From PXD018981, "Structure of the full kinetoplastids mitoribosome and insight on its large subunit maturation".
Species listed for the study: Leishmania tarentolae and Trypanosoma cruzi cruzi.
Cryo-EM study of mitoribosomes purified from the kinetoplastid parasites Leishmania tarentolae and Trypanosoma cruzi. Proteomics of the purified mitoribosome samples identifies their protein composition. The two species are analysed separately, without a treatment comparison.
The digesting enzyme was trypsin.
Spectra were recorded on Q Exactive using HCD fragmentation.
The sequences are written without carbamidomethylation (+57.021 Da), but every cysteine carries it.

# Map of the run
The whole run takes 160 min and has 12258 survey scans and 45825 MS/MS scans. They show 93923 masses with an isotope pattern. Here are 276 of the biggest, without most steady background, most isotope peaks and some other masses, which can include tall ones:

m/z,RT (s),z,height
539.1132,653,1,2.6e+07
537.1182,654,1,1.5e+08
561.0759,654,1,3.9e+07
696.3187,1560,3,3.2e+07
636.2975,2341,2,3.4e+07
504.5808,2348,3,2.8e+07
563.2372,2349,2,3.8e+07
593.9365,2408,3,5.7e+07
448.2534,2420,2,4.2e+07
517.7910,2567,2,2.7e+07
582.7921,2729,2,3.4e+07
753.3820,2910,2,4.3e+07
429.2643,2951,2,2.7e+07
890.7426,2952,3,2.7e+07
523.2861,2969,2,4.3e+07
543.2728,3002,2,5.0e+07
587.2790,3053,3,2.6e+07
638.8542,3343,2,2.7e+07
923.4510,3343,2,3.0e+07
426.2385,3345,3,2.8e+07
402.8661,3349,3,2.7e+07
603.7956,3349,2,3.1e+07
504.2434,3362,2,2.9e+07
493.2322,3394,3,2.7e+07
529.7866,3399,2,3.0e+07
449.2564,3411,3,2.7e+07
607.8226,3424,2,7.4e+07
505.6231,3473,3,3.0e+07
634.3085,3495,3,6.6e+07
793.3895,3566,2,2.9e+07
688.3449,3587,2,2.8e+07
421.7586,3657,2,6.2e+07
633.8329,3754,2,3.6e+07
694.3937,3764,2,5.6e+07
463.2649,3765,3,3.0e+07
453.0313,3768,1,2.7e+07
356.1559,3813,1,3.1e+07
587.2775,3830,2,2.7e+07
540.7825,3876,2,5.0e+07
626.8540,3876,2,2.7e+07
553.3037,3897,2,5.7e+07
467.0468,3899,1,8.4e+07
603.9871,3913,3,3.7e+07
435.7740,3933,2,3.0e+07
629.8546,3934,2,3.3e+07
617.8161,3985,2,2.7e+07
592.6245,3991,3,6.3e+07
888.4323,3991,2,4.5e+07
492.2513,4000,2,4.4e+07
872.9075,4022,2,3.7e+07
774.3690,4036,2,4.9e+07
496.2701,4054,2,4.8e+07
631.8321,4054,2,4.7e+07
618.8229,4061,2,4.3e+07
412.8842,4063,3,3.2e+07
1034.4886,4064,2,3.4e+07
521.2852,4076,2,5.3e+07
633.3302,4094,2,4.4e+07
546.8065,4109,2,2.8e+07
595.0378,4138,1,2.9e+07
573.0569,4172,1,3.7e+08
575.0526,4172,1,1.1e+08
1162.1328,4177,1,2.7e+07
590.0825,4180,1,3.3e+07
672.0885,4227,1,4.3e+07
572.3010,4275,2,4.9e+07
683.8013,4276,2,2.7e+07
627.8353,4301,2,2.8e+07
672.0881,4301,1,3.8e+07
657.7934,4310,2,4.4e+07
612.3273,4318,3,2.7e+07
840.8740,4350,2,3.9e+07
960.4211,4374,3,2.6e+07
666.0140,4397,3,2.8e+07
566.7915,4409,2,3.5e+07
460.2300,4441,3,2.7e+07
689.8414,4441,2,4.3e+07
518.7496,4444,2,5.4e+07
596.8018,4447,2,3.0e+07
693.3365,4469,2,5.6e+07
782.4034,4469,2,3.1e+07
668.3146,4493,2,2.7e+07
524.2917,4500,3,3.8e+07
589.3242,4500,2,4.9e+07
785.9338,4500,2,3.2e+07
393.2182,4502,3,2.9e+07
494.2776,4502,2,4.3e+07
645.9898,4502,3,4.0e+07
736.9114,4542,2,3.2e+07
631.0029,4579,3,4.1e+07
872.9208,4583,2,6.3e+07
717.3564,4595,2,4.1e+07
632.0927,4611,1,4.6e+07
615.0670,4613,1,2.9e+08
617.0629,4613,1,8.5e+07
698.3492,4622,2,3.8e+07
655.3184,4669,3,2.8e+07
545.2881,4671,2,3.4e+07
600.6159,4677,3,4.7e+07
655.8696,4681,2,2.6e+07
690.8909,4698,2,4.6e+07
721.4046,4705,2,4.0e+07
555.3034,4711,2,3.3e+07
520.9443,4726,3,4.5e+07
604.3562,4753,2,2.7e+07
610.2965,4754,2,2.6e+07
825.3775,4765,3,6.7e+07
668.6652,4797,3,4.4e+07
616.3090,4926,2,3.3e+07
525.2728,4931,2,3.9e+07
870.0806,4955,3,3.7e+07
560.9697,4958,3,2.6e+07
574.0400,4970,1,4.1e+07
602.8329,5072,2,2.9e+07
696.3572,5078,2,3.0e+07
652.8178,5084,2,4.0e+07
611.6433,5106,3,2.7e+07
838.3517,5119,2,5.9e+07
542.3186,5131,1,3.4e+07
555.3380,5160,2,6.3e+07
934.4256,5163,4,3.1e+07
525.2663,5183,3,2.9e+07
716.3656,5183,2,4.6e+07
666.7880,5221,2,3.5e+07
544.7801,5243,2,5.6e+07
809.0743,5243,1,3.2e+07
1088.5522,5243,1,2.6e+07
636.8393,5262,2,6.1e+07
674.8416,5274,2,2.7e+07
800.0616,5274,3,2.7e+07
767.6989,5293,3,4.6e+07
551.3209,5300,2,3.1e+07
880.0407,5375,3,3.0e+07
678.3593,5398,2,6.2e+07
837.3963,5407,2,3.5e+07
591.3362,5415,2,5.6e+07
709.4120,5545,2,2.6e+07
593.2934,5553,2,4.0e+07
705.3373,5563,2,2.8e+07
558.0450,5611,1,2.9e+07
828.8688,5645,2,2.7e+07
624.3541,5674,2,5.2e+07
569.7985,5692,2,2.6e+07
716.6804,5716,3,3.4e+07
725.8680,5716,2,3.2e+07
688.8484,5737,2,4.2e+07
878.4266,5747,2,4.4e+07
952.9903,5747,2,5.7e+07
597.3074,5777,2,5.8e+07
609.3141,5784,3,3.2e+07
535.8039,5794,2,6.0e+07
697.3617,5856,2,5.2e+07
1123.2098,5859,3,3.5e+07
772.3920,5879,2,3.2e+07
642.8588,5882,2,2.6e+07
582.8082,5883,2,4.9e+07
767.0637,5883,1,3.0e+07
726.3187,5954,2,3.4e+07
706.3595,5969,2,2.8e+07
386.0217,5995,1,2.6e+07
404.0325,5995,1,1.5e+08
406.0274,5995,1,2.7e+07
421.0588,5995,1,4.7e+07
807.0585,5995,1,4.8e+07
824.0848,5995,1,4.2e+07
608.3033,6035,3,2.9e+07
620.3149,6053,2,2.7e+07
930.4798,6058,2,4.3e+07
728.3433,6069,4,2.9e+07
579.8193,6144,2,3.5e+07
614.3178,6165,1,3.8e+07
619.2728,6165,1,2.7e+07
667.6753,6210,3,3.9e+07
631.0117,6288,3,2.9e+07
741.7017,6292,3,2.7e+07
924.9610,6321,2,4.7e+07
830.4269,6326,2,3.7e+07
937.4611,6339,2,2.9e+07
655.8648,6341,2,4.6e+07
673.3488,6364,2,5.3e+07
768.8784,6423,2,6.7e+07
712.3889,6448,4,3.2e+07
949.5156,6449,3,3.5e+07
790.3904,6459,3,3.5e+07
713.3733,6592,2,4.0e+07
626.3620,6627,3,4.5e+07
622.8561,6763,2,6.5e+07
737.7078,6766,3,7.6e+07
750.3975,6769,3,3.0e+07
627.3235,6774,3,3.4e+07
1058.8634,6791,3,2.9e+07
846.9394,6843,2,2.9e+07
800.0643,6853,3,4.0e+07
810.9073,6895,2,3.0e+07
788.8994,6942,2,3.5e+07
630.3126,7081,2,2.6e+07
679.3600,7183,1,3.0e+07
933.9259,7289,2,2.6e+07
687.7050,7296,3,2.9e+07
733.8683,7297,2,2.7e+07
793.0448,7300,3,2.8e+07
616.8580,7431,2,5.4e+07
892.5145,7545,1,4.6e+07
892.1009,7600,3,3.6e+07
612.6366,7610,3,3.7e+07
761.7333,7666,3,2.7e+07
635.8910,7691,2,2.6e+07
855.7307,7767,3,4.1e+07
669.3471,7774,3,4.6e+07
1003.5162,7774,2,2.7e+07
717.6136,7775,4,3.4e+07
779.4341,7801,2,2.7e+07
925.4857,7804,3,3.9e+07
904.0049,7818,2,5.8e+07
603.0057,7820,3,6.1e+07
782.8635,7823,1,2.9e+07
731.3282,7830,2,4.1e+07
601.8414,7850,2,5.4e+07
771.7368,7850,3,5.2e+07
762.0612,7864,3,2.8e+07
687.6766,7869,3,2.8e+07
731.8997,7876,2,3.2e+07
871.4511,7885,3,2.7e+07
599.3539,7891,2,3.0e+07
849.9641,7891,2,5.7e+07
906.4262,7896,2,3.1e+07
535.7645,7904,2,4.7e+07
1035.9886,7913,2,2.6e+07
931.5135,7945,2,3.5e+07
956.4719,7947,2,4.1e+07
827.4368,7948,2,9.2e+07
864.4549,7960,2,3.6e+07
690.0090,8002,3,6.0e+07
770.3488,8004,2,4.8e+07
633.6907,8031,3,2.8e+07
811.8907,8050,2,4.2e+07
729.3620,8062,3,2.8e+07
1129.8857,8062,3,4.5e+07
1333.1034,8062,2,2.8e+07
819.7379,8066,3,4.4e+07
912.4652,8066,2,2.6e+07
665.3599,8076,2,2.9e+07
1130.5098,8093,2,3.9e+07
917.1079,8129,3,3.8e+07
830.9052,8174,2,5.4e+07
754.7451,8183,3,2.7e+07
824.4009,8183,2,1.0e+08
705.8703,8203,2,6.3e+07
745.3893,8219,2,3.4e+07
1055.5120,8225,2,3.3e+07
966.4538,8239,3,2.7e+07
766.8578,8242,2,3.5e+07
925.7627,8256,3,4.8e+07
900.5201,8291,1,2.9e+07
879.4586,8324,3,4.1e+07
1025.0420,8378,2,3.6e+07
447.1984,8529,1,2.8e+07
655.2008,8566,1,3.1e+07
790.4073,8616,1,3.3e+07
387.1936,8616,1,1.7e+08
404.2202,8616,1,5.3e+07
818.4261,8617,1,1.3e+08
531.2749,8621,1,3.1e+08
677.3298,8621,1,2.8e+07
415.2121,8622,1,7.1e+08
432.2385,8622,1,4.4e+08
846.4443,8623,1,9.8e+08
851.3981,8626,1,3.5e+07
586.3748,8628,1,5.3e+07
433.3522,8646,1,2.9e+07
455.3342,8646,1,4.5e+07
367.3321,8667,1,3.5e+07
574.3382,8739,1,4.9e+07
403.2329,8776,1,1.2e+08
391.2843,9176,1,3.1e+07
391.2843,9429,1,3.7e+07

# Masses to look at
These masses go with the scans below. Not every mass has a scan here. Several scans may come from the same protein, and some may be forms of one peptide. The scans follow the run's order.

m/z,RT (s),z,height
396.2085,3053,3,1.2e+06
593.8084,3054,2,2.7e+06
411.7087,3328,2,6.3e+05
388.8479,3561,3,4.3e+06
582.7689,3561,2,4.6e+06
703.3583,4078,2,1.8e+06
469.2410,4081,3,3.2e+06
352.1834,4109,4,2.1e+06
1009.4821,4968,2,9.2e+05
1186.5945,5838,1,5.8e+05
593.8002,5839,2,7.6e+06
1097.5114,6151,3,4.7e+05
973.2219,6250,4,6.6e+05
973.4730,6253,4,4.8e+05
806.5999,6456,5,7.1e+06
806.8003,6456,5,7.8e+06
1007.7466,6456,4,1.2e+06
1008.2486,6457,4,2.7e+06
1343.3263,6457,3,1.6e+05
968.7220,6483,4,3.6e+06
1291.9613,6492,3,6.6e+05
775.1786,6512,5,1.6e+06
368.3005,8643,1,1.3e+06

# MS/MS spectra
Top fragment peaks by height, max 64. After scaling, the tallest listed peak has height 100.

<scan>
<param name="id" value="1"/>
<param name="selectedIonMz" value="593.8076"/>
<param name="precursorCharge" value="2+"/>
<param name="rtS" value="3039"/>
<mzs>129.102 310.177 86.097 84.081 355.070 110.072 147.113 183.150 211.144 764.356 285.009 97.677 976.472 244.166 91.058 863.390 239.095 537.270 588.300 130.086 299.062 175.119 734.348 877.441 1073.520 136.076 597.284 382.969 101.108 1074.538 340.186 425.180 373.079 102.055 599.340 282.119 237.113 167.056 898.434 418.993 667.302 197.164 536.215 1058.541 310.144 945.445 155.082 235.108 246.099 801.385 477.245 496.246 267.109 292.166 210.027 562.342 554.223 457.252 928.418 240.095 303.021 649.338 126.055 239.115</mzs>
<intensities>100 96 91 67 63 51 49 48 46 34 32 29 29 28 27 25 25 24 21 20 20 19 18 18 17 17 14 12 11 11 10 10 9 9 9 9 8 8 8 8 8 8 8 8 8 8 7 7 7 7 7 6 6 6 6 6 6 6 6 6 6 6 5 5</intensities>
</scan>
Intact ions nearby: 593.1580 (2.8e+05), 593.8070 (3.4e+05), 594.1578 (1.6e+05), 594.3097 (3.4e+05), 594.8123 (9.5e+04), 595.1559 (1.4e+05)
Labelled peaks: y1 +K 147.11, y2 +Y 310.18, y4 +AD 496.25, y5 +T 597.28, y6 +H 734.35, y7 +E 863.39, y8 +L 976.47, y9 +P 1073.52, y9++ 537.27, b2 +IP 211.14, b8 877.44, y1-H2O 129.10, y1-NH3 130.09, y2-H2O 292.17, a2 183.15, int HT 239.12, int EH 267.11, int PLE 340.19, int HTAD 425.18, int PLEH 477.25, immonium K-NH3 84.08, immonium L/I 86.10, immonium K 101.11, immonium E 102.06, immonium H 110.07, immonium Y 136.08
Likeliest peptide: IPLEHTADYK
Confidence: 0.99
Close rivals: none found
Protein: Kinteoplast poly(A) polymerase complex 1 subunit (LtaPh_3228700, A0A640KPE5)

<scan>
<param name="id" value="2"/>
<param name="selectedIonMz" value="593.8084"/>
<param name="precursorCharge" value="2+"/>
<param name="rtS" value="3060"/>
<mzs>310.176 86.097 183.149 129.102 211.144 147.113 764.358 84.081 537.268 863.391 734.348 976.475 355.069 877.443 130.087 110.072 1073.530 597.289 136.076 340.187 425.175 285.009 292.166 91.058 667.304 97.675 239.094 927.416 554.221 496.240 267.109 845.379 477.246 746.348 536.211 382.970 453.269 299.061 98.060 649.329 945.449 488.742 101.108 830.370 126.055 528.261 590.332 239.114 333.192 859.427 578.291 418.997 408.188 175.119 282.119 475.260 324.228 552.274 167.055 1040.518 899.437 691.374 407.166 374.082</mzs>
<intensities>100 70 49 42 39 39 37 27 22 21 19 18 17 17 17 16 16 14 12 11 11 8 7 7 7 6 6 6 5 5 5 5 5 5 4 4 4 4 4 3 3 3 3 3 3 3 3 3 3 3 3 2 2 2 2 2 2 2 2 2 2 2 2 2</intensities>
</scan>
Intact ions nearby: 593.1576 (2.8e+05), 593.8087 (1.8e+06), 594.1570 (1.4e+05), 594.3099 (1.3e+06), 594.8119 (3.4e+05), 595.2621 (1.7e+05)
The same precursor as scan 1 and at about the same time. The peaks in common include that scan's y2, y4, y5, y6, y7, y8, y9 and y9++.
Labelled peaks: y1 +K 147.11, y2 +Y 310.18, y4 +AD 496.24, y5 +T 597.29, y6 +H 734.35, y7 +E 863.39, y8 +L 976.48, y8++ 488.74, y9 +P 1073.53, y9++ 537.27, b2 +IP 211.14, b3 +L 324.23, b4 +E 453.27, b5 +H 590.33, b6 +T 691.37, b8 +AD 877.44, y1-H2O 129.10, y1-NH3 130.09, y2-H2O 292.17, y7-H2O 845.38, y9-H2O++ 528.26, b8-H2O 859.43, a2 183.15, int HT 239.11, int EH 267.11, int PLE 340.19, int PLEH 477.25, int PLEHT 578.29, int PLEHTA 649.33, immonium K-NH3 84.08, immonium L/I 86.10, immonium K 101.11, immonium H 110.07, immonium Y 136.08
Likeliest peptide: IPLEHTADYK
Confidence: 0.99
Close rivals: none found
Protein: Kinteoplast poly(A) polymerase complex 1 subunit (LtaPh_3228700, A0A640KPE5)

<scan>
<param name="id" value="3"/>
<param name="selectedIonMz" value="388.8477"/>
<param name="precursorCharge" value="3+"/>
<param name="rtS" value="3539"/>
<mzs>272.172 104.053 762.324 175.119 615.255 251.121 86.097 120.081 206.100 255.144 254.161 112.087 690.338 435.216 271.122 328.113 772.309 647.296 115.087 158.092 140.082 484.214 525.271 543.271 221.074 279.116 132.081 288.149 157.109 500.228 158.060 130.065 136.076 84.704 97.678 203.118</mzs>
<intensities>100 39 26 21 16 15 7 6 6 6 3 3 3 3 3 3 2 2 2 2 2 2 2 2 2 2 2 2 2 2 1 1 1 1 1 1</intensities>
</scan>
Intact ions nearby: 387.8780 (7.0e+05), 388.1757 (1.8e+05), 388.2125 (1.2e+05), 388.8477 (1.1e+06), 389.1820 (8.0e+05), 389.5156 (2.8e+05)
Labelled peaks: y1 +R 175.12, y2 +P 272.17, b2 +MF 279.12, y1-H2O 157.11, y1-NH3 158.09, y2-H2O 254.16, y2-NH3 255.14, y4-H2O 484.21, a2 251.12, int MR 288.15, int PDD 328.11, int FMR 435.22, int MRPD 500.23, immonium M 104.05, immonium R-NH3 112.09, immonium F 120.08
Likeliest peptide: MFMRPDDPR
Confidence: 0.90
Close rivals: none found
Protein: Kinteoplast poly(A) polymerase complex 1 subunit (LtaPh_3228700, A0A640KPE5)

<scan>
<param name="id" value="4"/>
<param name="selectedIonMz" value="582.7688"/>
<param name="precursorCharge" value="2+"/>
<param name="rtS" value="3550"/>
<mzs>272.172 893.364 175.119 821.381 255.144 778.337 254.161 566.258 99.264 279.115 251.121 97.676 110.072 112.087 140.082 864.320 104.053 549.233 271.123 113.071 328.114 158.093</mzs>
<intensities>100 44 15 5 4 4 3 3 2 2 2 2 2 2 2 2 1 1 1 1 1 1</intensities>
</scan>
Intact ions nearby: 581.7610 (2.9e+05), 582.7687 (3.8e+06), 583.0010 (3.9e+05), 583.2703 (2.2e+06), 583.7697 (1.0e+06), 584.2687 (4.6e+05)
The same neutral mass as scan 3, in a different charge state and at about the same time. Shared peaks include scan 3's b2, y1 and y2.
Labelled peaks: y1 +R 175.12, y2 +P 272.17, b2 +MF 279.12, b4 +MR 566.26, b6 +PD 778.34, b7 +D 893.36, y1-NH3 158.09, y2-H2O 254.16, y2-NH3 255.14, b4-NH3 549.23, a2 251.12, int PDD 328.11, immonium M 104.05, immonium R-NH3 112.09
Likeliest peptide: MFMRPDDPR
Confidence: 0.99
Close rivals: none found
Protein: Kinteoplast poly(A) polymerase complex 1 subunit (LtaPh_3228700, A0A640KPE5)

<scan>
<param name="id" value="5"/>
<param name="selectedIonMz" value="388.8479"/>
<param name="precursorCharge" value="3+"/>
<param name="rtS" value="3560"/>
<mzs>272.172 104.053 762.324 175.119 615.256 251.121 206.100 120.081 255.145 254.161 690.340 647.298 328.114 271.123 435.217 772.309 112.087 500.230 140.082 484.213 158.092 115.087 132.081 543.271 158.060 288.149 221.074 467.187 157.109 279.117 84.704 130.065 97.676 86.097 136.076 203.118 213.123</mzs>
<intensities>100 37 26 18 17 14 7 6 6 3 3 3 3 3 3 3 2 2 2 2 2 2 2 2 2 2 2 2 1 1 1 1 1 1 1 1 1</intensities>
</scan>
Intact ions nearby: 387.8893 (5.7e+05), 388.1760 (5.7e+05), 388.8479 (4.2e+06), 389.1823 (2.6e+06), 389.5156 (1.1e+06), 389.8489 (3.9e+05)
Same precursor as scan 3 and at about the same time. Shared peaks include that scan's b2, y1 and y2.
Labelled peaks: y1 +R 175.12, y2 +P 272.17, b2 +MF 279.12, y1-H2O 157.11, y1-NH3 158.09, y2-H2O 254.16, y2-NH3 255.15, y4-H2O 484.21, a2 251.12, int MR 288.15, int PDD 328.11, int FMR 435.22, int MRPD 500.23, immonium M 104.05, immonium R-NH3 112.09, immonium F 120.08
Likeliest peptide: MFMRPDDPR
Confidence: 0.85
Close rivals: none found
Protein: Kinteoplast poly(A) polymerase complex 1 subunit (LtaPh_3228700, A0A640KPE5)

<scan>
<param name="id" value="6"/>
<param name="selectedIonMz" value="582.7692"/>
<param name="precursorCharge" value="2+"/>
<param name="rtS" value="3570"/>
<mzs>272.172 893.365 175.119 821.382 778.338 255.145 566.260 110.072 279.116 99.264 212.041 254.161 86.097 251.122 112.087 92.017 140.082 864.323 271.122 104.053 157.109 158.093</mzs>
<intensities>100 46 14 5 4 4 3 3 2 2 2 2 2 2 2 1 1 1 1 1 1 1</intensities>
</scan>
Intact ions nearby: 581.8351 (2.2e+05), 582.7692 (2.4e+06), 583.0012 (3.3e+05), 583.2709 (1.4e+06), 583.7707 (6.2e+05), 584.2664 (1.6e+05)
Same precursor as scan 4 and at about the same time. Shared peaks include that scan's b2, b4, b6, b7, y1 and y2.
Labelled peaks: y1 +R 175.12, y2 +P 272.17, b2 +MF 279.12, b4 +MR 566.26, b6 +PD 778.34, b7 +D 893.37, y1-H2O 157.11, y1-NH3 158.09, y2-H2O 254.16, y2-NH3 255.15, a2 251.12, immonium M 104.05, immonium R-NH3 112.09
Likeliest peptide: MFMRPDDPR
Confidence: 0.99
Close rivals: none found
Protein: Kinteoplast poly(A) polymerase complex 1 subunit (LtaPh_3228700, A0A640KPE5)

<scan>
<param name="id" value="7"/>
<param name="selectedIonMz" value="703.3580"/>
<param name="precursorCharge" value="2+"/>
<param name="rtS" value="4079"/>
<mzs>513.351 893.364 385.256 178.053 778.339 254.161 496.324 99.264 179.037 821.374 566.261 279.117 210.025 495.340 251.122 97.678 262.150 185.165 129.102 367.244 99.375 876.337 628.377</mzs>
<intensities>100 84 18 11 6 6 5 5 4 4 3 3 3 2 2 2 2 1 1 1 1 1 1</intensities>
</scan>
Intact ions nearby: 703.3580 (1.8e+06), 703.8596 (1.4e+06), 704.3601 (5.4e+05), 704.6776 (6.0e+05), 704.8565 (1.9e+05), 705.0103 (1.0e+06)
Against scan 6, the neutral mass is about 241.18 Da heavier. Recurring here: that scan's b2, b4, b6 and b7. Shifted by that mass: scan 6's y2 to 513.35 (y4 here).
Labelled peaks: y4 513.35, y5 +D 628.38, b2 +MF 279.12, b4 +MR 566.26, b6 +PD 778.34, b7 +D 893.36, y1-H2O 129.10, y4-H2O 495.34, y4-NH3 496.32, b7-NH3 876.34, a2 251.12, int RP 254.16, int PRL 367.24
Likeliest peptide: MFMRPDDPRLK
Confidence: 0.90
Close rivals: none found
Protein: Kinteoplast poly(A) polymerase complex 1 subunit (LtaPh_3228700, A0A640KPE5)

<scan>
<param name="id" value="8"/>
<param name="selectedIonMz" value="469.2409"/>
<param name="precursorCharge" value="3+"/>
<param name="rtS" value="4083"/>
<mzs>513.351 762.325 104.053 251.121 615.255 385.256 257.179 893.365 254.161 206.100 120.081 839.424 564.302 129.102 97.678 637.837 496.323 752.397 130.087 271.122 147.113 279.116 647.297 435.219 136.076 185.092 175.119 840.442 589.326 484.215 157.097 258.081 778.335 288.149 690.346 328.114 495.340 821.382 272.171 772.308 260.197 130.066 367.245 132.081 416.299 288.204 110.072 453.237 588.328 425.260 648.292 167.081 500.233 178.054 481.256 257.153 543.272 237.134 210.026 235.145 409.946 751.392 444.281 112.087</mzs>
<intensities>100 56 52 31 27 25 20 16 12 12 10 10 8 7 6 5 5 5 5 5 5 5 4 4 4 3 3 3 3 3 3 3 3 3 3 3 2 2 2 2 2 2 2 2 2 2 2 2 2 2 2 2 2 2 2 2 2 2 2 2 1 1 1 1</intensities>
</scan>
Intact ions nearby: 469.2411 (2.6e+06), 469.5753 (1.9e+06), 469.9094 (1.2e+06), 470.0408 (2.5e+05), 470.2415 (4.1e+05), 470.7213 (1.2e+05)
Same neutral mass as scan 7, at another charge and at about the same time. Shared peaks include scan 7's b2, b6, b7 and y4.
Labelled peaks: y1 +K 147.11, y2 +L 260.20, y3 +R 416.30, y4 +P 513.35, y4++ 257.18, y9++ 564.30, y10++ +F 637.84, b2 +MF 279.12, b6 778.34, b7 +D 893.37, y1-H2O 129.10, y1-NH3 130.09, y4-H2O 495.34, y4-NH3 496.32, a2 251.12, int RP 254.16, int MR 288.15, int PDD 328.11, int PRL 367.25, int FMR 435.22, int RPDD 484.22, immonium M 104.05, immonium R-NH3 112.09, immonium F 120.08
Likeliest peptide: MFMRPDDPRLK
Confidence: 0.99
Close rivals: none found
Protein: Kinteoplast poly(A) polymerase complex 1 subunit (LtaPh_3228700, A0A640KPE5)

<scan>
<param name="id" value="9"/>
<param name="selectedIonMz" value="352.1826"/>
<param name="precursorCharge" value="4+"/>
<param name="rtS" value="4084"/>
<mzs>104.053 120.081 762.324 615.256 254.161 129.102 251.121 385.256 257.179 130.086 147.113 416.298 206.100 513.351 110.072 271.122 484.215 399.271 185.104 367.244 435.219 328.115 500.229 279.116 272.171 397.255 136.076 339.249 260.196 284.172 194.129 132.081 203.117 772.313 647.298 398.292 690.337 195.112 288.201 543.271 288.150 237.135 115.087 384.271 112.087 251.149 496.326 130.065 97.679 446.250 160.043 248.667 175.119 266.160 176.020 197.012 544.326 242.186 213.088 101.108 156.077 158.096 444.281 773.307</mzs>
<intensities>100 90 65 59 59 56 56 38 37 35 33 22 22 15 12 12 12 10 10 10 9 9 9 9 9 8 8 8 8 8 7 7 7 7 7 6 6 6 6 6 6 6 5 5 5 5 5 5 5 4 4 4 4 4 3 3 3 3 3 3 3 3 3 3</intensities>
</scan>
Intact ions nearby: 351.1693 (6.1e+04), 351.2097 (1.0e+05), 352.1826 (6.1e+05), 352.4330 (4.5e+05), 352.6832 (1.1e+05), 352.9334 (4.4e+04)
The same neutral mass as scan 8, at another charge and at about the same time. Recurring here: that scan's b2, y1, y2, y3, y4 and y4++.
Labelled peaks: y1 +K 147.11, y2 +L 260.20, y3 +R 416.30, y4 +P 513.35, y4++ 257.18, b2 +MF 279.12, y1-H2O 129.10, y1-NH3 130.09, y2-H2O 242.19, y3-NH3 399.27, y4-NH3 496.33, y4-NH3++ 248.67, a2 251.12, int PD 213.09, int RP 254.16, int MR 288.15, int PDD 328.12, int PRL 367.24, int FMR 435.22, int RPDD 484.22, int MRPD 500.23, immonium K 101.11, immonium M 104.05, immonium R-NH3 112.09, immonium F 120.08
Likeliest peptide: MFMRPDDPRLK
Confidence: 0.99
Close rivals: none found
Protein: Kinteoplast poly(A) polymerase complex 1 subunit (LtaPh_3228700, A0A640KPE5)

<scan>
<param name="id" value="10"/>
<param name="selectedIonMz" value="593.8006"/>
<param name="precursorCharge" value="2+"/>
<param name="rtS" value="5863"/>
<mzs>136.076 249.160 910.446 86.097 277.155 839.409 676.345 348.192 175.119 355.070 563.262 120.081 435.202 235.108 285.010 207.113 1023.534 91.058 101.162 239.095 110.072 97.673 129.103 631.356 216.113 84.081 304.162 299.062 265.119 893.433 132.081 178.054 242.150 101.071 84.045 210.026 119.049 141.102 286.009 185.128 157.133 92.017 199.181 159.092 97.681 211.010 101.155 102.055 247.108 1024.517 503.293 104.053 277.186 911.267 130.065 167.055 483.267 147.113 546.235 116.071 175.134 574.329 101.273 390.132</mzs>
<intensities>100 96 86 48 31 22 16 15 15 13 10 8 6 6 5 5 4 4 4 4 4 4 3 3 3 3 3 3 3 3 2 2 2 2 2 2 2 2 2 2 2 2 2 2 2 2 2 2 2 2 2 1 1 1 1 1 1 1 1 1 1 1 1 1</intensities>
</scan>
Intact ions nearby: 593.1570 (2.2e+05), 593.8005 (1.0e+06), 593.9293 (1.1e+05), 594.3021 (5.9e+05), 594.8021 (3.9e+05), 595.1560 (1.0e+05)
Labelled peaks: y1 +R 175.12, y2 +E 304.16, y3 +M 435.20, y4 +Q 563.26, y5 +L 676.35, y6 +Y 839.41, y7 +A 910.45, y8 +I 1023.53, b2 +YI 277.16, b3 +A 348.19, y4-NH3 546.24, a2 249.16, int IA-CO 157.13, int IA 185.13, int AY-CO 207.11, int AY 235.11, int LQ 242.15, immonium E-H2O 84.05, immonium L/I 86.10, immonium Q 101.07, immonium E 102.06, immonium M 104.05, immonium Y 136.08
Likeliest peptide: YIAYLQMER
Confidence: 0.99
Close rivals: none found
Protein: Kinteoplast poly(A) polymerase complex 1 subunit (LtaPh_3228700, A0A640KPE5)

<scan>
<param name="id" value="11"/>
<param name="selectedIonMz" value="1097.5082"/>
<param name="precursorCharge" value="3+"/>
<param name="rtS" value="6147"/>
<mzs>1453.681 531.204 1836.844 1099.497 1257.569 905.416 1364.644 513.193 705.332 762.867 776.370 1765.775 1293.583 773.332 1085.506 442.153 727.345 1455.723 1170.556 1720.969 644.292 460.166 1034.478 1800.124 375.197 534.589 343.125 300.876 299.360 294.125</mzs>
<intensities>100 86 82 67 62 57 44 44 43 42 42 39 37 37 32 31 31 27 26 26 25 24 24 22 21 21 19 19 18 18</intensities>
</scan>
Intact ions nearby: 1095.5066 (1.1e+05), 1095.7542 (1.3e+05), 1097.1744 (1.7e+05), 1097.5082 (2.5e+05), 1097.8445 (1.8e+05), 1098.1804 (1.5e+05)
Labelled peaks: y3 +AER 375.20, y6 +AMQ 705.33, y7 +A 776.37, y8 +E 905.42, y10 +GH 1099.50, y12 +SA 1257.57, y14 +PV 1453.68, y14++ 727.35, y15++ +A 762.87, y21++ 1034.48, b5 460.17, b6 +A 531.20, b7 +L 644.29, b8 +E 773.33, b11 +LQA 1085.51, b14 +HAA 1364.64, b18 1765.78, b19 +A 1836.84, b5-H2O 442.15, b6-H2O 513.19
Likeliest peptide: DGDTAALELQAHAASQADAPVSAGHEAAMQAER with an M+1 precursor
Confidence: 0.98
Close rivals: none found
Protein: Kinteoplast poly(A) polymerase complex 1 subunit (LtaPh_3228700, A0A640KPE5)

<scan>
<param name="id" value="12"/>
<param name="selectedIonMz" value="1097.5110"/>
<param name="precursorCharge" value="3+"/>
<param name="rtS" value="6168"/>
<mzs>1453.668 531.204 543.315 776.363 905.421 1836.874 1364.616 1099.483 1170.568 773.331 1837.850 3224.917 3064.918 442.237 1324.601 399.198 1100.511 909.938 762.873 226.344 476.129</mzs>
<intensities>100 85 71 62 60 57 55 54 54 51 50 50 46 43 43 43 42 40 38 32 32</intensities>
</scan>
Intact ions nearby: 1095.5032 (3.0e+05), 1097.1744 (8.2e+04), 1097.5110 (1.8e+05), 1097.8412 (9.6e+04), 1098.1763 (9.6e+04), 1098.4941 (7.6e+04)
Labelled peaks: y7 776.36, y8 +E 905.42, y10 +GH 1099.48, y14 1453.67, y15++ +A 762.87, b6 531.20, b8 +LE 773.33
Likeliest peptide: DGDTAALELQAHAASQADAPVSAGHEAAMQAER with an M+1 precursor
Confidence: 0.60
Close rivals: none found
Protein: Kinteoplast poly(A) polymerase complex 1 subunit (LtaPh_3228700, A0A640KPE5), if the peptide is right

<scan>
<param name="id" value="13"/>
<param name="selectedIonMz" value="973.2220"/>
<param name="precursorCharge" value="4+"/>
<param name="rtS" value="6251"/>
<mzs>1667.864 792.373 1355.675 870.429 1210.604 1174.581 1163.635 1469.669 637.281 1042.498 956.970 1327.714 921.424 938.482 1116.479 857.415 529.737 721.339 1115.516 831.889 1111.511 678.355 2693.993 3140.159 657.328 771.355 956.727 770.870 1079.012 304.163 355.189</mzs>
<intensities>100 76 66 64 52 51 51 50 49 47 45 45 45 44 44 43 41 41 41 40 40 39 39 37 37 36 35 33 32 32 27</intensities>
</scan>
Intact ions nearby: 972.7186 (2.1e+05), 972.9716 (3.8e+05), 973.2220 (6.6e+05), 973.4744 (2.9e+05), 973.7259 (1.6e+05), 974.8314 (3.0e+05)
Labelled peaks: y2 +ER 304.16, y6 721.34, y7 +A 792.37, y8 +E 921.42, y9++ +H 529.74, y12++ +SAG 637.28, y14 +PV 1469.67, y15++ +A 770.87, b8 870.43, b10 +TA 1042.50, b13 +ALE 1355.68, b13++ 678.36, b16 +LQA 1667.86, b18++ +HA 938.48, b23++ 1174.58, y8-CH4SO 857.42, prec-CH4SO++++ 956.73, prec-CH4SO++++ iso1 956.97
Likeliest peptide: LEAIRDGDTAALELQAHAASQADAPVSAGHEAAM(+15.99)QAER with an M+2 precursor
Confidence: 0.90
Close rivals: none found
Protein: Kinteoplast poly(A) polymerase complex 1 subunit (LtaPh_3228700, A0A640KPE5)

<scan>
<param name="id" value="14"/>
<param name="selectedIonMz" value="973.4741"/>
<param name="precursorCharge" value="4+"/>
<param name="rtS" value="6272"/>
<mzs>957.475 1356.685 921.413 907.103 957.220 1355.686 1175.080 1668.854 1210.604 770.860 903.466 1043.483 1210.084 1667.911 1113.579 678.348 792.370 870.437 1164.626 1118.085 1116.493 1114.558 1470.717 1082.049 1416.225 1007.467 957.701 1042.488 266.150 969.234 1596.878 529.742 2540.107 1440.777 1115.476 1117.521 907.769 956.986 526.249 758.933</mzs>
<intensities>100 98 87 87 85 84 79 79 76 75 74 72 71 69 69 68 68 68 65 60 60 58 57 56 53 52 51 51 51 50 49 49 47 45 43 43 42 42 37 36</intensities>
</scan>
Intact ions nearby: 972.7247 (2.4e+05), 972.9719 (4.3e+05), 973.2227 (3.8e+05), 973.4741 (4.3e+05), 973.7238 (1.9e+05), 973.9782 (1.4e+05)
Labelled peaks: y7 792.37, y8 +E 921.41, y9++ +H 529.74, y15++ 770.86, y21++ 1042.49, b8 870.44, b11 +TAA 1113.58, b13 +LE 1355.69, b13++ 678.35, b16 +LQ(+0.98)A 1668.85, b17++ +H 903.47, b21++ 1082.05, b23++ +AD 1175.08, b24++ +A 1210.60, b29++ 1416.23, b13 iso1 1356.69
Likeliest peptide: LEAIRDGDTAALELQ(+0.98)AHAASQADAPVSAGHEAAM(+15.99)QAER with an M+2 precursor
Confidence: 0.75
Close rivals: LEAIRDGDTAALELQAHAASQADAPVSAGHEAAM(+15.99)QAER with an M+3 precursor (0.15)
Protein: Kinteoplast poly(A) polymerase complex 1 subunit (LtaPh_3228700, A0A640KPE5)

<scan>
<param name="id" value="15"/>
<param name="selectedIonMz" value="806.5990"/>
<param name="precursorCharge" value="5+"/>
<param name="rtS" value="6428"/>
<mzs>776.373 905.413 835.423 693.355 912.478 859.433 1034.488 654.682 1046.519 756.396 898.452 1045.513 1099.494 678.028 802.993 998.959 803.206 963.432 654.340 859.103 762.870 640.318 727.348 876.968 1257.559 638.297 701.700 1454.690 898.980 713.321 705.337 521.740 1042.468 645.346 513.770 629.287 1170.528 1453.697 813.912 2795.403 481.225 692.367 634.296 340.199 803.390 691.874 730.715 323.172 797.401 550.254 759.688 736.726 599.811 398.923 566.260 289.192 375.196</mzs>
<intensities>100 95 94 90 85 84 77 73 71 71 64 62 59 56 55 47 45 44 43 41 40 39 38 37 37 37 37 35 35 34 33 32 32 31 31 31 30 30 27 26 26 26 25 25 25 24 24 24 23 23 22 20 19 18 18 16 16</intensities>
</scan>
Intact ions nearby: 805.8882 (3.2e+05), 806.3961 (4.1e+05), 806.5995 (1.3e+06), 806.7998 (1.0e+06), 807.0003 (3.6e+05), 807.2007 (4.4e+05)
Labelled peaks: y3 +AER 375.20, y5 +MQ 634.30, y6 +A 705.34, y7 +A 776.37, y8 +E 905.41, y9 +H 1042.47, y9++ 521.74, y10 +G 1099.49, y10++ 550.25, y11 +A 1170.53, y12 +S 1257.56, y12++ 629.29, y14 +PV 1453.70, y14++ 727.35, y15++ +A 762.87, y19++ 963.43, y20++ +A 998.96, y21++ +A 1034.49, b9++ 513.77, b11++ +TA 599.81, b13++ +AL 691.87, b14++ +E 756.40, b16++ +LQ 876.97, b17++ +A 912.48, b18+++ +H 654.34, b19+++ +A 678.03, b20+++ +A 701.70, b21+++ +S 730.72, b24+++ +QAD 835.42, b25+++ +A 859.10, prec-NH3^5 802.99, b25+++ iso1 859.43, y14 iso1 1454.69
Likeliest peptide: RLEAIRDGDTAALELQAHAASQADAPVSAGHEAAMQAER with an M+1 precursor
Confidence: 0.99
Close rivals: none found
Protein: Kinteoplast poly(A) polymerase complex 1 subunit (LtaPh_3228700, A0A640KPE5)

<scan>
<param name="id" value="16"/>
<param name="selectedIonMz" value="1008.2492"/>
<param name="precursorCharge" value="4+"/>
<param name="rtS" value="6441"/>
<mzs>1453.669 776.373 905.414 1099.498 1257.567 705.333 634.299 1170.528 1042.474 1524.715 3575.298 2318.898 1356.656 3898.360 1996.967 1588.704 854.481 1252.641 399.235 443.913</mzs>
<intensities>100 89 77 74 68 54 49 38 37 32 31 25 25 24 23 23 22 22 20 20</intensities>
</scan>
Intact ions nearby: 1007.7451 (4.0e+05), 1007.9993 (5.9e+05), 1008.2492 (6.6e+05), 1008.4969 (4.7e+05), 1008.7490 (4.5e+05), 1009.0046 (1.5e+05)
Labelled peaks: y5 634.30, y6 +A 705.33, y7 +A 776.37, y8 +E 905.41, y9 +H 1042.47, y10 +G 1099.50, y11 +A 1170.53, y12 +S 1257.57, y14 +PV 1453.67, y15 +A 1524.72, b3 +RLE 399.24, b7 854.48, b24++ 1252.64
Likeliest peptide: RLEAIRDGDTAALELQAHAASQADAPVSAGHEAAMQAER with an M+2 precursor
Confidence: 0.90
Close rivals: none found
Protein: Kinteoplast poly(A) polymerase complex 1 subunit (LtaPh_3228700, A0A640KPE5)

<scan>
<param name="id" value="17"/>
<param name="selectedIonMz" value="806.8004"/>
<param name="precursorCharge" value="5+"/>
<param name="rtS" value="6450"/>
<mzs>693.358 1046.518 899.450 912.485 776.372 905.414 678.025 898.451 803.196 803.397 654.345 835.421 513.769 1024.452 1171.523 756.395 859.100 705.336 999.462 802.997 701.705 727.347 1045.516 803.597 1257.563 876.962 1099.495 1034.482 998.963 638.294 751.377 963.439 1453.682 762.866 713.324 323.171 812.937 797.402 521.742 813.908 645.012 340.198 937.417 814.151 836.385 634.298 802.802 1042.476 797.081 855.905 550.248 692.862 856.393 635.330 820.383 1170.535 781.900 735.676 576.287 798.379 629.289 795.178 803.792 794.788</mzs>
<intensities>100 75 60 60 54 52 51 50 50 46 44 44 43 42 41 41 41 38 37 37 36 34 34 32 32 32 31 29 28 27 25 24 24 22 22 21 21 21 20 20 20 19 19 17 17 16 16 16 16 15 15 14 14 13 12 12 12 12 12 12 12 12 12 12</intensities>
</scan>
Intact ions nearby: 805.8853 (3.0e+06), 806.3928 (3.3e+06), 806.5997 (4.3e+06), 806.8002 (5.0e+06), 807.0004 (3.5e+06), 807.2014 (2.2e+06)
Labelled peaks: y5 634.30, y6 +A 705.34, y7 +A 776.37, y8 +E 905.41, y9 +H 1042.48, y9++ 521.74, y10 +G 1099.50, y10++ 550.25, y11 +A 1170.54, y12 +S 1257.56, y12++ 629.29, y14 +PV 1453.68, y14++ 727.35, y15++ +A 762.87, y16++ +D 820.38, y17++ +A 855.91, y19++ +SQ 963.44, y20++ +A 998.96, y21++ +A 1034.48, y22+++ +H 735.68, b9++ 513.77, b12++ +TAA 635.33, b14++ +LE 756.40, b15++ +L 812.94, b16++ +Q 876.96, b17++ +A 912.49, b18+++ +H 654.35, b19+++ +A 678.03, b20+++ +A 701.71, b23+++ +SQA 797.08, b24+++ +D 835.42, b25+++ +A 859.10, prec-H2O^5 802.80, prec-NH3^5 803.00, prec-NH3^5 iso1 803.20, prec-NH3^5 iso2 803.40, prec-NH3^5 iso3 803.60, y20++ iso1 999.46
Likeliest peptide: RLEAIRDGDTAALELQAHAASQADAPVSAGHEAAMQAER with an M+2 precursor
Confidence: 0.99
Close rivals: none found
Protein: Kinteoplast poly(A) polymerase complex 1 subunit (LtaPh_3228700, A0A640KPE5)

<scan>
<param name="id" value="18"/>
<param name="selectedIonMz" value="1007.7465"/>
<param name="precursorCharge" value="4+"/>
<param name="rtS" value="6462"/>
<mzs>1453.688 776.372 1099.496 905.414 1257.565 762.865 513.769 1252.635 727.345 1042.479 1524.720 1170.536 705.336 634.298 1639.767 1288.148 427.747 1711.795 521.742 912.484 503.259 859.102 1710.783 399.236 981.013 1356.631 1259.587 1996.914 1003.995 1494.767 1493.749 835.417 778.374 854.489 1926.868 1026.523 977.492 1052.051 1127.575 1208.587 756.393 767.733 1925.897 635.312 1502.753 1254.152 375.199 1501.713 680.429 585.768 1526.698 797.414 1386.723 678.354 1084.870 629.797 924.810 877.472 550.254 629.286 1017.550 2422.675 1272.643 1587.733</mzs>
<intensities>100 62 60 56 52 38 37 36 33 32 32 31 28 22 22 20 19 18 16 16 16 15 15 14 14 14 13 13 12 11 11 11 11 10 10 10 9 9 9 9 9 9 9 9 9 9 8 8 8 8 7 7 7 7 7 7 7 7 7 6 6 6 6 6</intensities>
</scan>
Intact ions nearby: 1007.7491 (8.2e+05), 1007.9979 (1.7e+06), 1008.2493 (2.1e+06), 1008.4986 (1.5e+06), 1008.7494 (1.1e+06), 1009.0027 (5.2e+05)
Labelled peaks: y3 +AER 375.20, y4 +Q 503.26, y5 +M 634.30, y6 +A 705.34, y7 +A 776.37, y8 +E 905.41, y9 +H 1042.48, y9++ 521.74, y10 +G 1099.50, y10++ 550.25, y11 +A 1170.54, y11++ 585.77, y12 +S 1257.57, y12++ 629.29, y13 +V 1356.63, y14 +P 1453.69, y14++ 727.35, y15 +A 1524.72, y15++ 762.87, y16 +D 1639.77, y17 +A 1710.78, y19 +SQ 1925.90, y20 +A 1996.91, y30++ 1501.71, y32++ +GD 1587.73, b3 +RLE 399.24, b7 854.49, b7++ 427.75, b9 +GD 1026.52, b9++ 513.77, b10 +T 1127.58, b14++ 756.39, b17++ +LQA 912.48, b18++ +H 981.01, b20++ +AA 1052.05, b24++ 1252.64, b24+++ 835.42, b25++ +A 1288.15, b25+++ 859.10, b30++ 1493.75, b32+++ +HE 1084.87, b14-NH3 1494.77, y17 iso1 1711.80
Likeliest peptide: RLEAIRDGDTAALELQAHAASQADAPVSAGHEAAMQAER
Confidence: 0.99
Close rivals: none found
Protein: Kinteoplast poly(A) polymerase complex 1 subunit (LtaPh_3228700, A0A640KPE5)

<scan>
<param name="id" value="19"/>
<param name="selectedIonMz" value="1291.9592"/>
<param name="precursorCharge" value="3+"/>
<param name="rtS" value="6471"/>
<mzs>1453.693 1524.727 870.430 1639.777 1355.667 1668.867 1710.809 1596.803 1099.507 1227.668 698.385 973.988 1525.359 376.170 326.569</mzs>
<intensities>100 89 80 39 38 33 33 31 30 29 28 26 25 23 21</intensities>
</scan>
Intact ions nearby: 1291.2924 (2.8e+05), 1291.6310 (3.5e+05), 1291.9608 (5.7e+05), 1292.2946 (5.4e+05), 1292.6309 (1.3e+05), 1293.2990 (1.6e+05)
Labelled peaks: y10 1099.51, y14 1453.69, y15 +A 1524.73, y16 +D 1639.78, y17 +A 1710.81, b6 698.39, b8 +GD 870.43, b13 1355.67, b15 +LQ 1596.80, b19++ 973.99
Likeliest peptide: LEAIRDGDTAALELQAHAASQADAPVSAGHEAAMQAER with an M+2 precursor
Confidence: 0.85
Close rivals: none found
Protein: Kinteoplast poly(A) polymerase complex 1 subunit (LtaPh_3228700, A0A640KPE5)

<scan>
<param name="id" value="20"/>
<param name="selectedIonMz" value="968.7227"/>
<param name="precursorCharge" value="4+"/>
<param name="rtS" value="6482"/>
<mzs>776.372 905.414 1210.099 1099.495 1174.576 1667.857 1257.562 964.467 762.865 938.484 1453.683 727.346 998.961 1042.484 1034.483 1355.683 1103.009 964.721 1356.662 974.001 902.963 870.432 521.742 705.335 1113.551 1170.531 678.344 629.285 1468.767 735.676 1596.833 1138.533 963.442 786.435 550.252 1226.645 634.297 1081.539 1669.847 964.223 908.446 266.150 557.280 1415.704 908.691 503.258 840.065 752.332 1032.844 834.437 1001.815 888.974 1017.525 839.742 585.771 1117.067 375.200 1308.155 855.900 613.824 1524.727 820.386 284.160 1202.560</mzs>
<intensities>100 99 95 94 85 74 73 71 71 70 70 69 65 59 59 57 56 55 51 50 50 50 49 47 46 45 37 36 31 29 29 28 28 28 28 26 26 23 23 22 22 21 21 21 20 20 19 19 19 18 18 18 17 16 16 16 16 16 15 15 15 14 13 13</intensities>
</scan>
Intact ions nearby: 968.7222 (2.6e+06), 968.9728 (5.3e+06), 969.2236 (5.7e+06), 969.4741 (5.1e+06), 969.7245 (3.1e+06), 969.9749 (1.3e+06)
Relative to scan 18, the neutral mass is about 156.10 Da lighter. Shared peaks include scan 18's y11, y11++, y12, y12++, y14, y14++, y15 and y15++. Shifted by that mass, divided by the ion's charge: that scan's b9 to 870.43 (b8 here), b14++ to 678.34 (b13++ here), b17++ to 834.44 (b16++ here), b18++ to 902.96 (b17++ here), b20++ to 974.00 (b19++ here).
Labelled peaks: y3 +AER 375.20, y4 +Q 503.26, y5 +M 634.30, y6 +A 705.34, y7 +A 776.37, y8 +E 905.41, y9 +H 1042.48, y9++ 521.74, y10 +G 1099.50, y10++ 550.25, y11 +A 1170.53, y11++ 585.77, y12 +S 1257.56, y12++ 629.29, y14 +PV 1453.68, y14++ 727.35, y15 +A 1524.73, y15++ 762.87, y16++ +D 820.39, y17++ +A 855.90, y19++ +SQ 963.44, y20++ +A 998.96, y21++ +A 1034.48, y22++ +H 1103.01, y22+++ 735.68, y23++ +A 1138.53, y24++ +Q 1202.56, y25+++ +L 839.74, b8 870.43, b11 +TAA 1113.55, b11++ 557.28, b12 +L 1226.65, b12++ 613.82, b13 +E 1355.68, b13++ 678.34, b14 +L 1468.77, b15 +Q 1596.83, b16 +A 1667.86, b16++ 834.44, b17++ +H 902.96, b18++ +A 938.48, b19++ +A 974.00, b20++ +S 1017.53, b21++ +Q 1081.54, b22++ +A 1117.07, b23++ +D 1174.58, b24++ +A 1210.10, b26++ +PV 1308.16, b29++ +SAG 1415.70, b31+++ +HE 1032.84, prec-H2O++++ 964.22, prec-NH3++++ 964.47, int PVS-H2O 266.15, int PVS 284.16, prec-NH3++++ iso1 964.72
Likeliest peptide: LEAIRDGDTAALELQAHAASQADAPVSAGHEAAMQAER
Confidence: 0.99
Close rivals: none found
Protein: Kinteoplast poly(A) polymerase complex 1 subunit (LtaPh_3228700, A0A640KPE5)

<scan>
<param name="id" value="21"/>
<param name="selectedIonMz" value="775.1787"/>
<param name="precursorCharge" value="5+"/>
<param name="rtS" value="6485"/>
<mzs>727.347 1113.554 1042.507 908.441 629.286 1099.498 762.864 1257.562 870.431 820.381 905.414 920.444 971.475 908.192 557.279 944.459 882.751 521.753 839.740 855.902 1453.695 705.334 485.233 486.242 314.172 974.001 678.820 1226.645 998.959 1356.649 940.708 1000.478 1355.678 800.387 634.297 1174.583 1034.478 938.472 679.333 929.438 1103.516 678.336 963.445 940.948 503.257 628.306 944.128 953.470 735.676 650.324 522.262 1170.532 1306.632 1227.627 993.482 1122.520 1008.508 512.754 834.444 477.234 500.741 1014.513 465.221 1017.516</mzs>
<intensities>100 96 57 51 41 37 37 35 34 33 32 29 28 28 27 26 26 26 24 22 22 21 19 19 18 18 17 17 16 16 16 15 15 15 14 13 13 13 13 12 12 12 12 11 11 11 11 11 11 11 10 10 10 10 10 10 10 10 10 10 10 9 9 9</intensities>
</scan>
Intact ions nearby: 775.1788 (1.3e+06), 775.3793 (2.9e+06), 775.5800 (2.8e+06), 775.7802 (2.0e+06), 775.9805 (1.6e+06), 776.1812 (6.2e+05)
The same neutral mass as scan 20, in a different charge state and at about the same time. Shared peaks include scan 20's y15++, y16++, y17++, y19++, y20++, y21++, y22+++ and y25+++.
Labelled peaks: y4 503.26, y5 +M 634.30, y6 +A 705.33, y8 +EA 905.41, y10 +GH 1099.50, y11 +A 1170.53, y12 +S 1257.56, y12++ 629.29, y13++ +V 678.82, y14 +P 1453.70, y14++ 727.35, y14+++ 485.23, y15++ +A 762.86, y16++ +D 820.38, y17++ +A 855.90, y19++ +SQ 963.45, y20++ +A 998.96, y21++ +A 1034.48, y22+++ +H 735.68, y25+++ +LQA 839.74, y26+++ +E 882.75, y27+++ +L 920.44, b3 +LEA 314.17, b8 870.43, b9 +T 971.48, b9++ 486.24, b10 +A 1042.51, b11 +A 1113.55, b11++ 557.28, b12 +L 1226.65, b13 +E 1355.68, b13++ 678.34, b18++ 938.47, b19++ +A 974.00, b20++ +S 1017.52, b23++ +QAD 1174.58, b29+++ 944.13, b9-H2O 953.47, b9-H2O++ 477.23, b10-H2O++ 512.75, b20-H2O++ 1008.51, b29+++ iso1 944.46
Likeliest peptide: LEAIRDGDTAALELQAHAASQADAPVSAGHEAAMQAER
Confidence: 0.99
Close rivals: none found
Protein: Kinteoplast poly(A) polymerase complex 1 subunit (LtaPh_3228700, A0A640KPE5)

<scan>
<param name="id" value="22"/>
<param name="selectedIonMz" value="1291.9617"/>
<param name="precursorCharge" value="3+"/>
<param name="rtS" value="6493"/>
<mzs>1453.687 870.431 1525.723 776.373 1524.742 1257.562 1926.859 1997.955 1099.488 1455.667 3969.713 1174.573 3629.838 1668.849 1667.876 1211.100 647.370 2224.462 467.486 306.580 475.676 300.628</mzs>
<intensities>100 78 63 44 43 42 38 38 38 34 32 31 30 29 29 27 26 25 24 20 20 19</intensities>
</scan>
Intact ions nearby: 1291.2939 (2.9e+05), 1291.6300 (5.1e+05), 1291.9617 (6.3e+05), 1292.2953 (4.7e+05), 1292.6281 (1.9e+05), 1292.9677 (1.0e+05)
Labelled peaks: y7 776.37, y10 +GHE 1099.49, y12 +SA 1257.56, y14 +PV 1453.69, y15 +A 1524.74, b8 870.43, b16 1667.88, b23++ 1174.57
Likeliest peptide: LEAIRDGDTAALELQAHAASQADAPVSAGHEAAMQAER with an M+2 precursor
Confidence: 0.60
Close rivals: none found
Protein: Kinteoplast poly(A) polymerase complex 1 subunit (LtaPh_3228700, A0A640KPE5), if the peptide is right

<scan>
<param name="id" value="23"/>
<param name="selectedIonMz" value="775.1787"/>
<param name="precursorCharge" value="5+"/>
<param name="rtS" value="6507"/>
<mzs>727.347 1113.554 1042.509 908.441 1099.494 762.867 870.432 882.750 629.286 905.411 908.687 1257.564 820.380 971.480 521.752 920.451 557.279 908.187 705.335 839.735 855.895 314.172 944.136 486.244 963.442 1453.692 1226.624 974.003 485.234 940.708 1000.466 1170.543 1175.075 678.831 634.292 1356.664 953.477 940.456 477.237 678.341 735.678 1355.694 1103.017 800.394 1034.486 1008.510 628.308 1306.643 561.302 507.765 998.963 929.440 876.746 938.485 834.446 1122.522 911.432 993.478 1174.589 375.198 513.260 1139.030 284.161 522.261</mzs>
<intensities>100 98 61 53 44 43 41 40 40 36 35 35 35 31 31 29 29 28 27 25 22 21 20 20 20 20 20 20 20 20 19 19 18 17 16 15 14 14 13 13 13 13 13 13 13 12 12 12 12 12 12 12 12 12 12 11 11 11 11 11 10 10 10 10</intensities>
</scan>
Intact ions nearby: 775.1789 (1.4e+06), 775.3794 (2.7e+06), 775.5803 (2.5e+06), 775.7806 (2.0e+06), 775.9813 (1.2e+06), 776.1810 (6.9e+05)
The same precursor as scan 21 and at about the same time. The peaks in common include scan 21's y17++, y19++, y20++, y21++, y22+++, y25+++, y26+++ and y27+++.
Labelled peaks: y3 +AER 375.20, y5 +MQ 634.29, y6 +A 705.34, y8 +EA 905.41, y10 +GH 1099.49, y11 +A 1170.54, y12 +S 1257.56, y12++ 629.29, y13++ +V 678.83, y14 +P 1453.69, y14++ 727.35, y14+++ 485.23, y15++ +A 762.87, y16++ +D 820.38, y17++ +A 855.90, y19++ +SQ 963.44, y20++ +A 998.96, y21++ +A 1034.49, y22++ +H 1103.02, y22+++ 735.68, y25+++ +LQA 839.74, y26+++ +E 882.75, y27+++ +L 920.45, b3 +LEA 314.17, b8 870.43, b9 +T 971.48, b9++ 486.24, b10 +A 1042.51, b11 +A 1113.55, b11++ 557.28, b12 +L 1226.62, b13 +E 1355.69, b13++ 678.34, b16++ +LQA 834.45, b18++ +HA 938.49, b19++ +A 974.00, b23++ 1174.59, b29+++ 944.14, b9-H2O 953.48, b9-H2O++ 477.24, b20-H2O++ 1008.51, int PVS 284.16
Likeliest peptide: LEAIRDGDTAALELQAHAASQADAPVSAGHEAAMQAER
Confidence: 0.99
Close rivals: none found
Protein: Kinteoplast poly(A) polymerase complex 1 subunit (LtaPh_3228700, A0A640KPE5)

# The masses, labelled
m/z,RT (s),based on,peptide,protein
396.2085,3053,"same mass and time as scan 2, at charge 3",IPLEHTADYK,Kinteoplast poly(A) polymerase complex 1 subunit (A0A640KPE5)
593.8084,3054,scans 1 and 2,IPLEHTADYK,Kinteoplast poly(A) polymerase complex 1 subunit (A0A640KPE5)
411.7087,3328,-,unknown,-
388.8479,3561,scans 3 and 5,MFMRPDDPR,Kinteoplast poly(A) polymerase complex 1 subunit (A0A640KPE5)
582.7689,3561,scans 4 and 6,MFMRPDDPR,Kinteoplast poly(A) polymerase complex 1 subunit (A0A640KPE5)
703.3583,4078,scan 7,MFMRPDDPRLK,Kinteoplast poly(A) polymerase complex 1 subunit (A0A640KPE5)
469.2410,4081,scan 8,MFMRPDDPRLK,Kinteoplast poly(A) polymerase complex 1 subunit (A0A640KPE5)
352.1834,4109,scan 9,MFMRPDDPRLK,Kinteoplast poly(A) polymerase complex 1 subunit (A0A640KPE5)
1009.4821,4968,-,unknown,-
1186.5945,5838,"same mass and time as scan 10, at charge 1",YIAYLQMER,Kinteoplast poly(A) polymerase complex 1 subunit (A0A640KPE5)
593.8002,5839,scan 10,YIAYLQMER,Kinteoplast poly(A) polymerase complex 1 subunit (A0A640KPE5)
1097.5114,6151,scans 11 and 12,DGDTAALELQAHAASQADAPVSAGHEAAMQAER with an M+1 precursor,Kinteoplast poly(A) polymerase complex 1 subunit (A0A640KPE5)
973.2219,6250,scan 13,LEAIRDGDTAALELQAHAASQADAPVSAGHEAAM(+15.99)QAER with an M+2 precursor,Kinteoplast poly(A) polymerase complex 1 subunit (A0A640KPE5)
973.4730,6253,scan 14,LEAIRDGDTAALELQ(+0.98)AHAASQADAPVSAGHEAAM(+15.99)QAER with an M+2 precursor (uncertain),Kinteoplast poly(A) polymerase complex 1 subunit (A0A640KPE5)
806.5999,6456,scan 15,RLEAIRDGDTAALELQAHAASQADAPVSAGHEAAMQAER with an M+1 precursor,Kinteoplast poly(A) polymerase complex 1 subunit (A0A640KPE5)
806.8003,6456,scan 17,RLEAIRDGDTAALELQAHAASQADAPVSAGHEAAMQAER with an M+2 precursor,Kinteoplast poly(A) polymerase complex 1 subunit (A0A640KPE5)
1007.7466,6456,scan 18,RLEAIRDGDTAALELQAHAASQADAPVSAGHEAAMQAER,Kinteoplast poly(A) polymerase complex 1 subunit (A0A640KPE5)
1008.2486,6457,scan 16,RLEAIRDGDTAALELQAHAASQADAPVSAGHEAAMQAER with an M+2 precursor,Kinteoplast poly(A) polymerase complex 1 subunit (A0A640KPE5)
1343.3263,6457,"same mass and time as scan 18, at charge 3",RLEAIRDGDTAALELQAHAASQADAPVSAGHEAAMQAER,Kinteoplast poly(A) polymerase complex 1 subunit (A0A640KPE5)
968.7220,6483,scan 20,LEAIRDGDTAALELQAHAASQADAPVSAGHEAAMQAER,Kinteoplast poly(A) polymerase complex 1 subunit (A0A640KPE5)
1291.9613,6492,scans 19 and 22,LEAIRDGDTAALELQAHAASQADAPVSAGHEAAMQAER with an M+2 precursor,Kinteoplast poly(A) polymerase complex 1 subunit (A0A640KPE5)
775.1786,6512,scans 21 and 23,LEAIRDGDTAALELQAHAASQADAPVSAGHEAAMQAER,Kinteoplast poly(A) polymerase complex 1 subunit (A0A640KPE5)
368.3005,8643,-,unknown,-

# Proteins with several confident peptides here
- Scans 1, 2, 3, 4, 5, 6, 7, 8, 9, 10, 11, 13, 14, 15, 16, 17, 18, 19, 20, 21 and 23: 7 peptides of Kinteoplast poly(A) polymerase complex 1 subunit (LtaPh_3228700, A0A640KPE5). These scans cover residues 447-495, 512-522 and 531-539 of its 838 residues. Scans 12 and 22 may belong here too.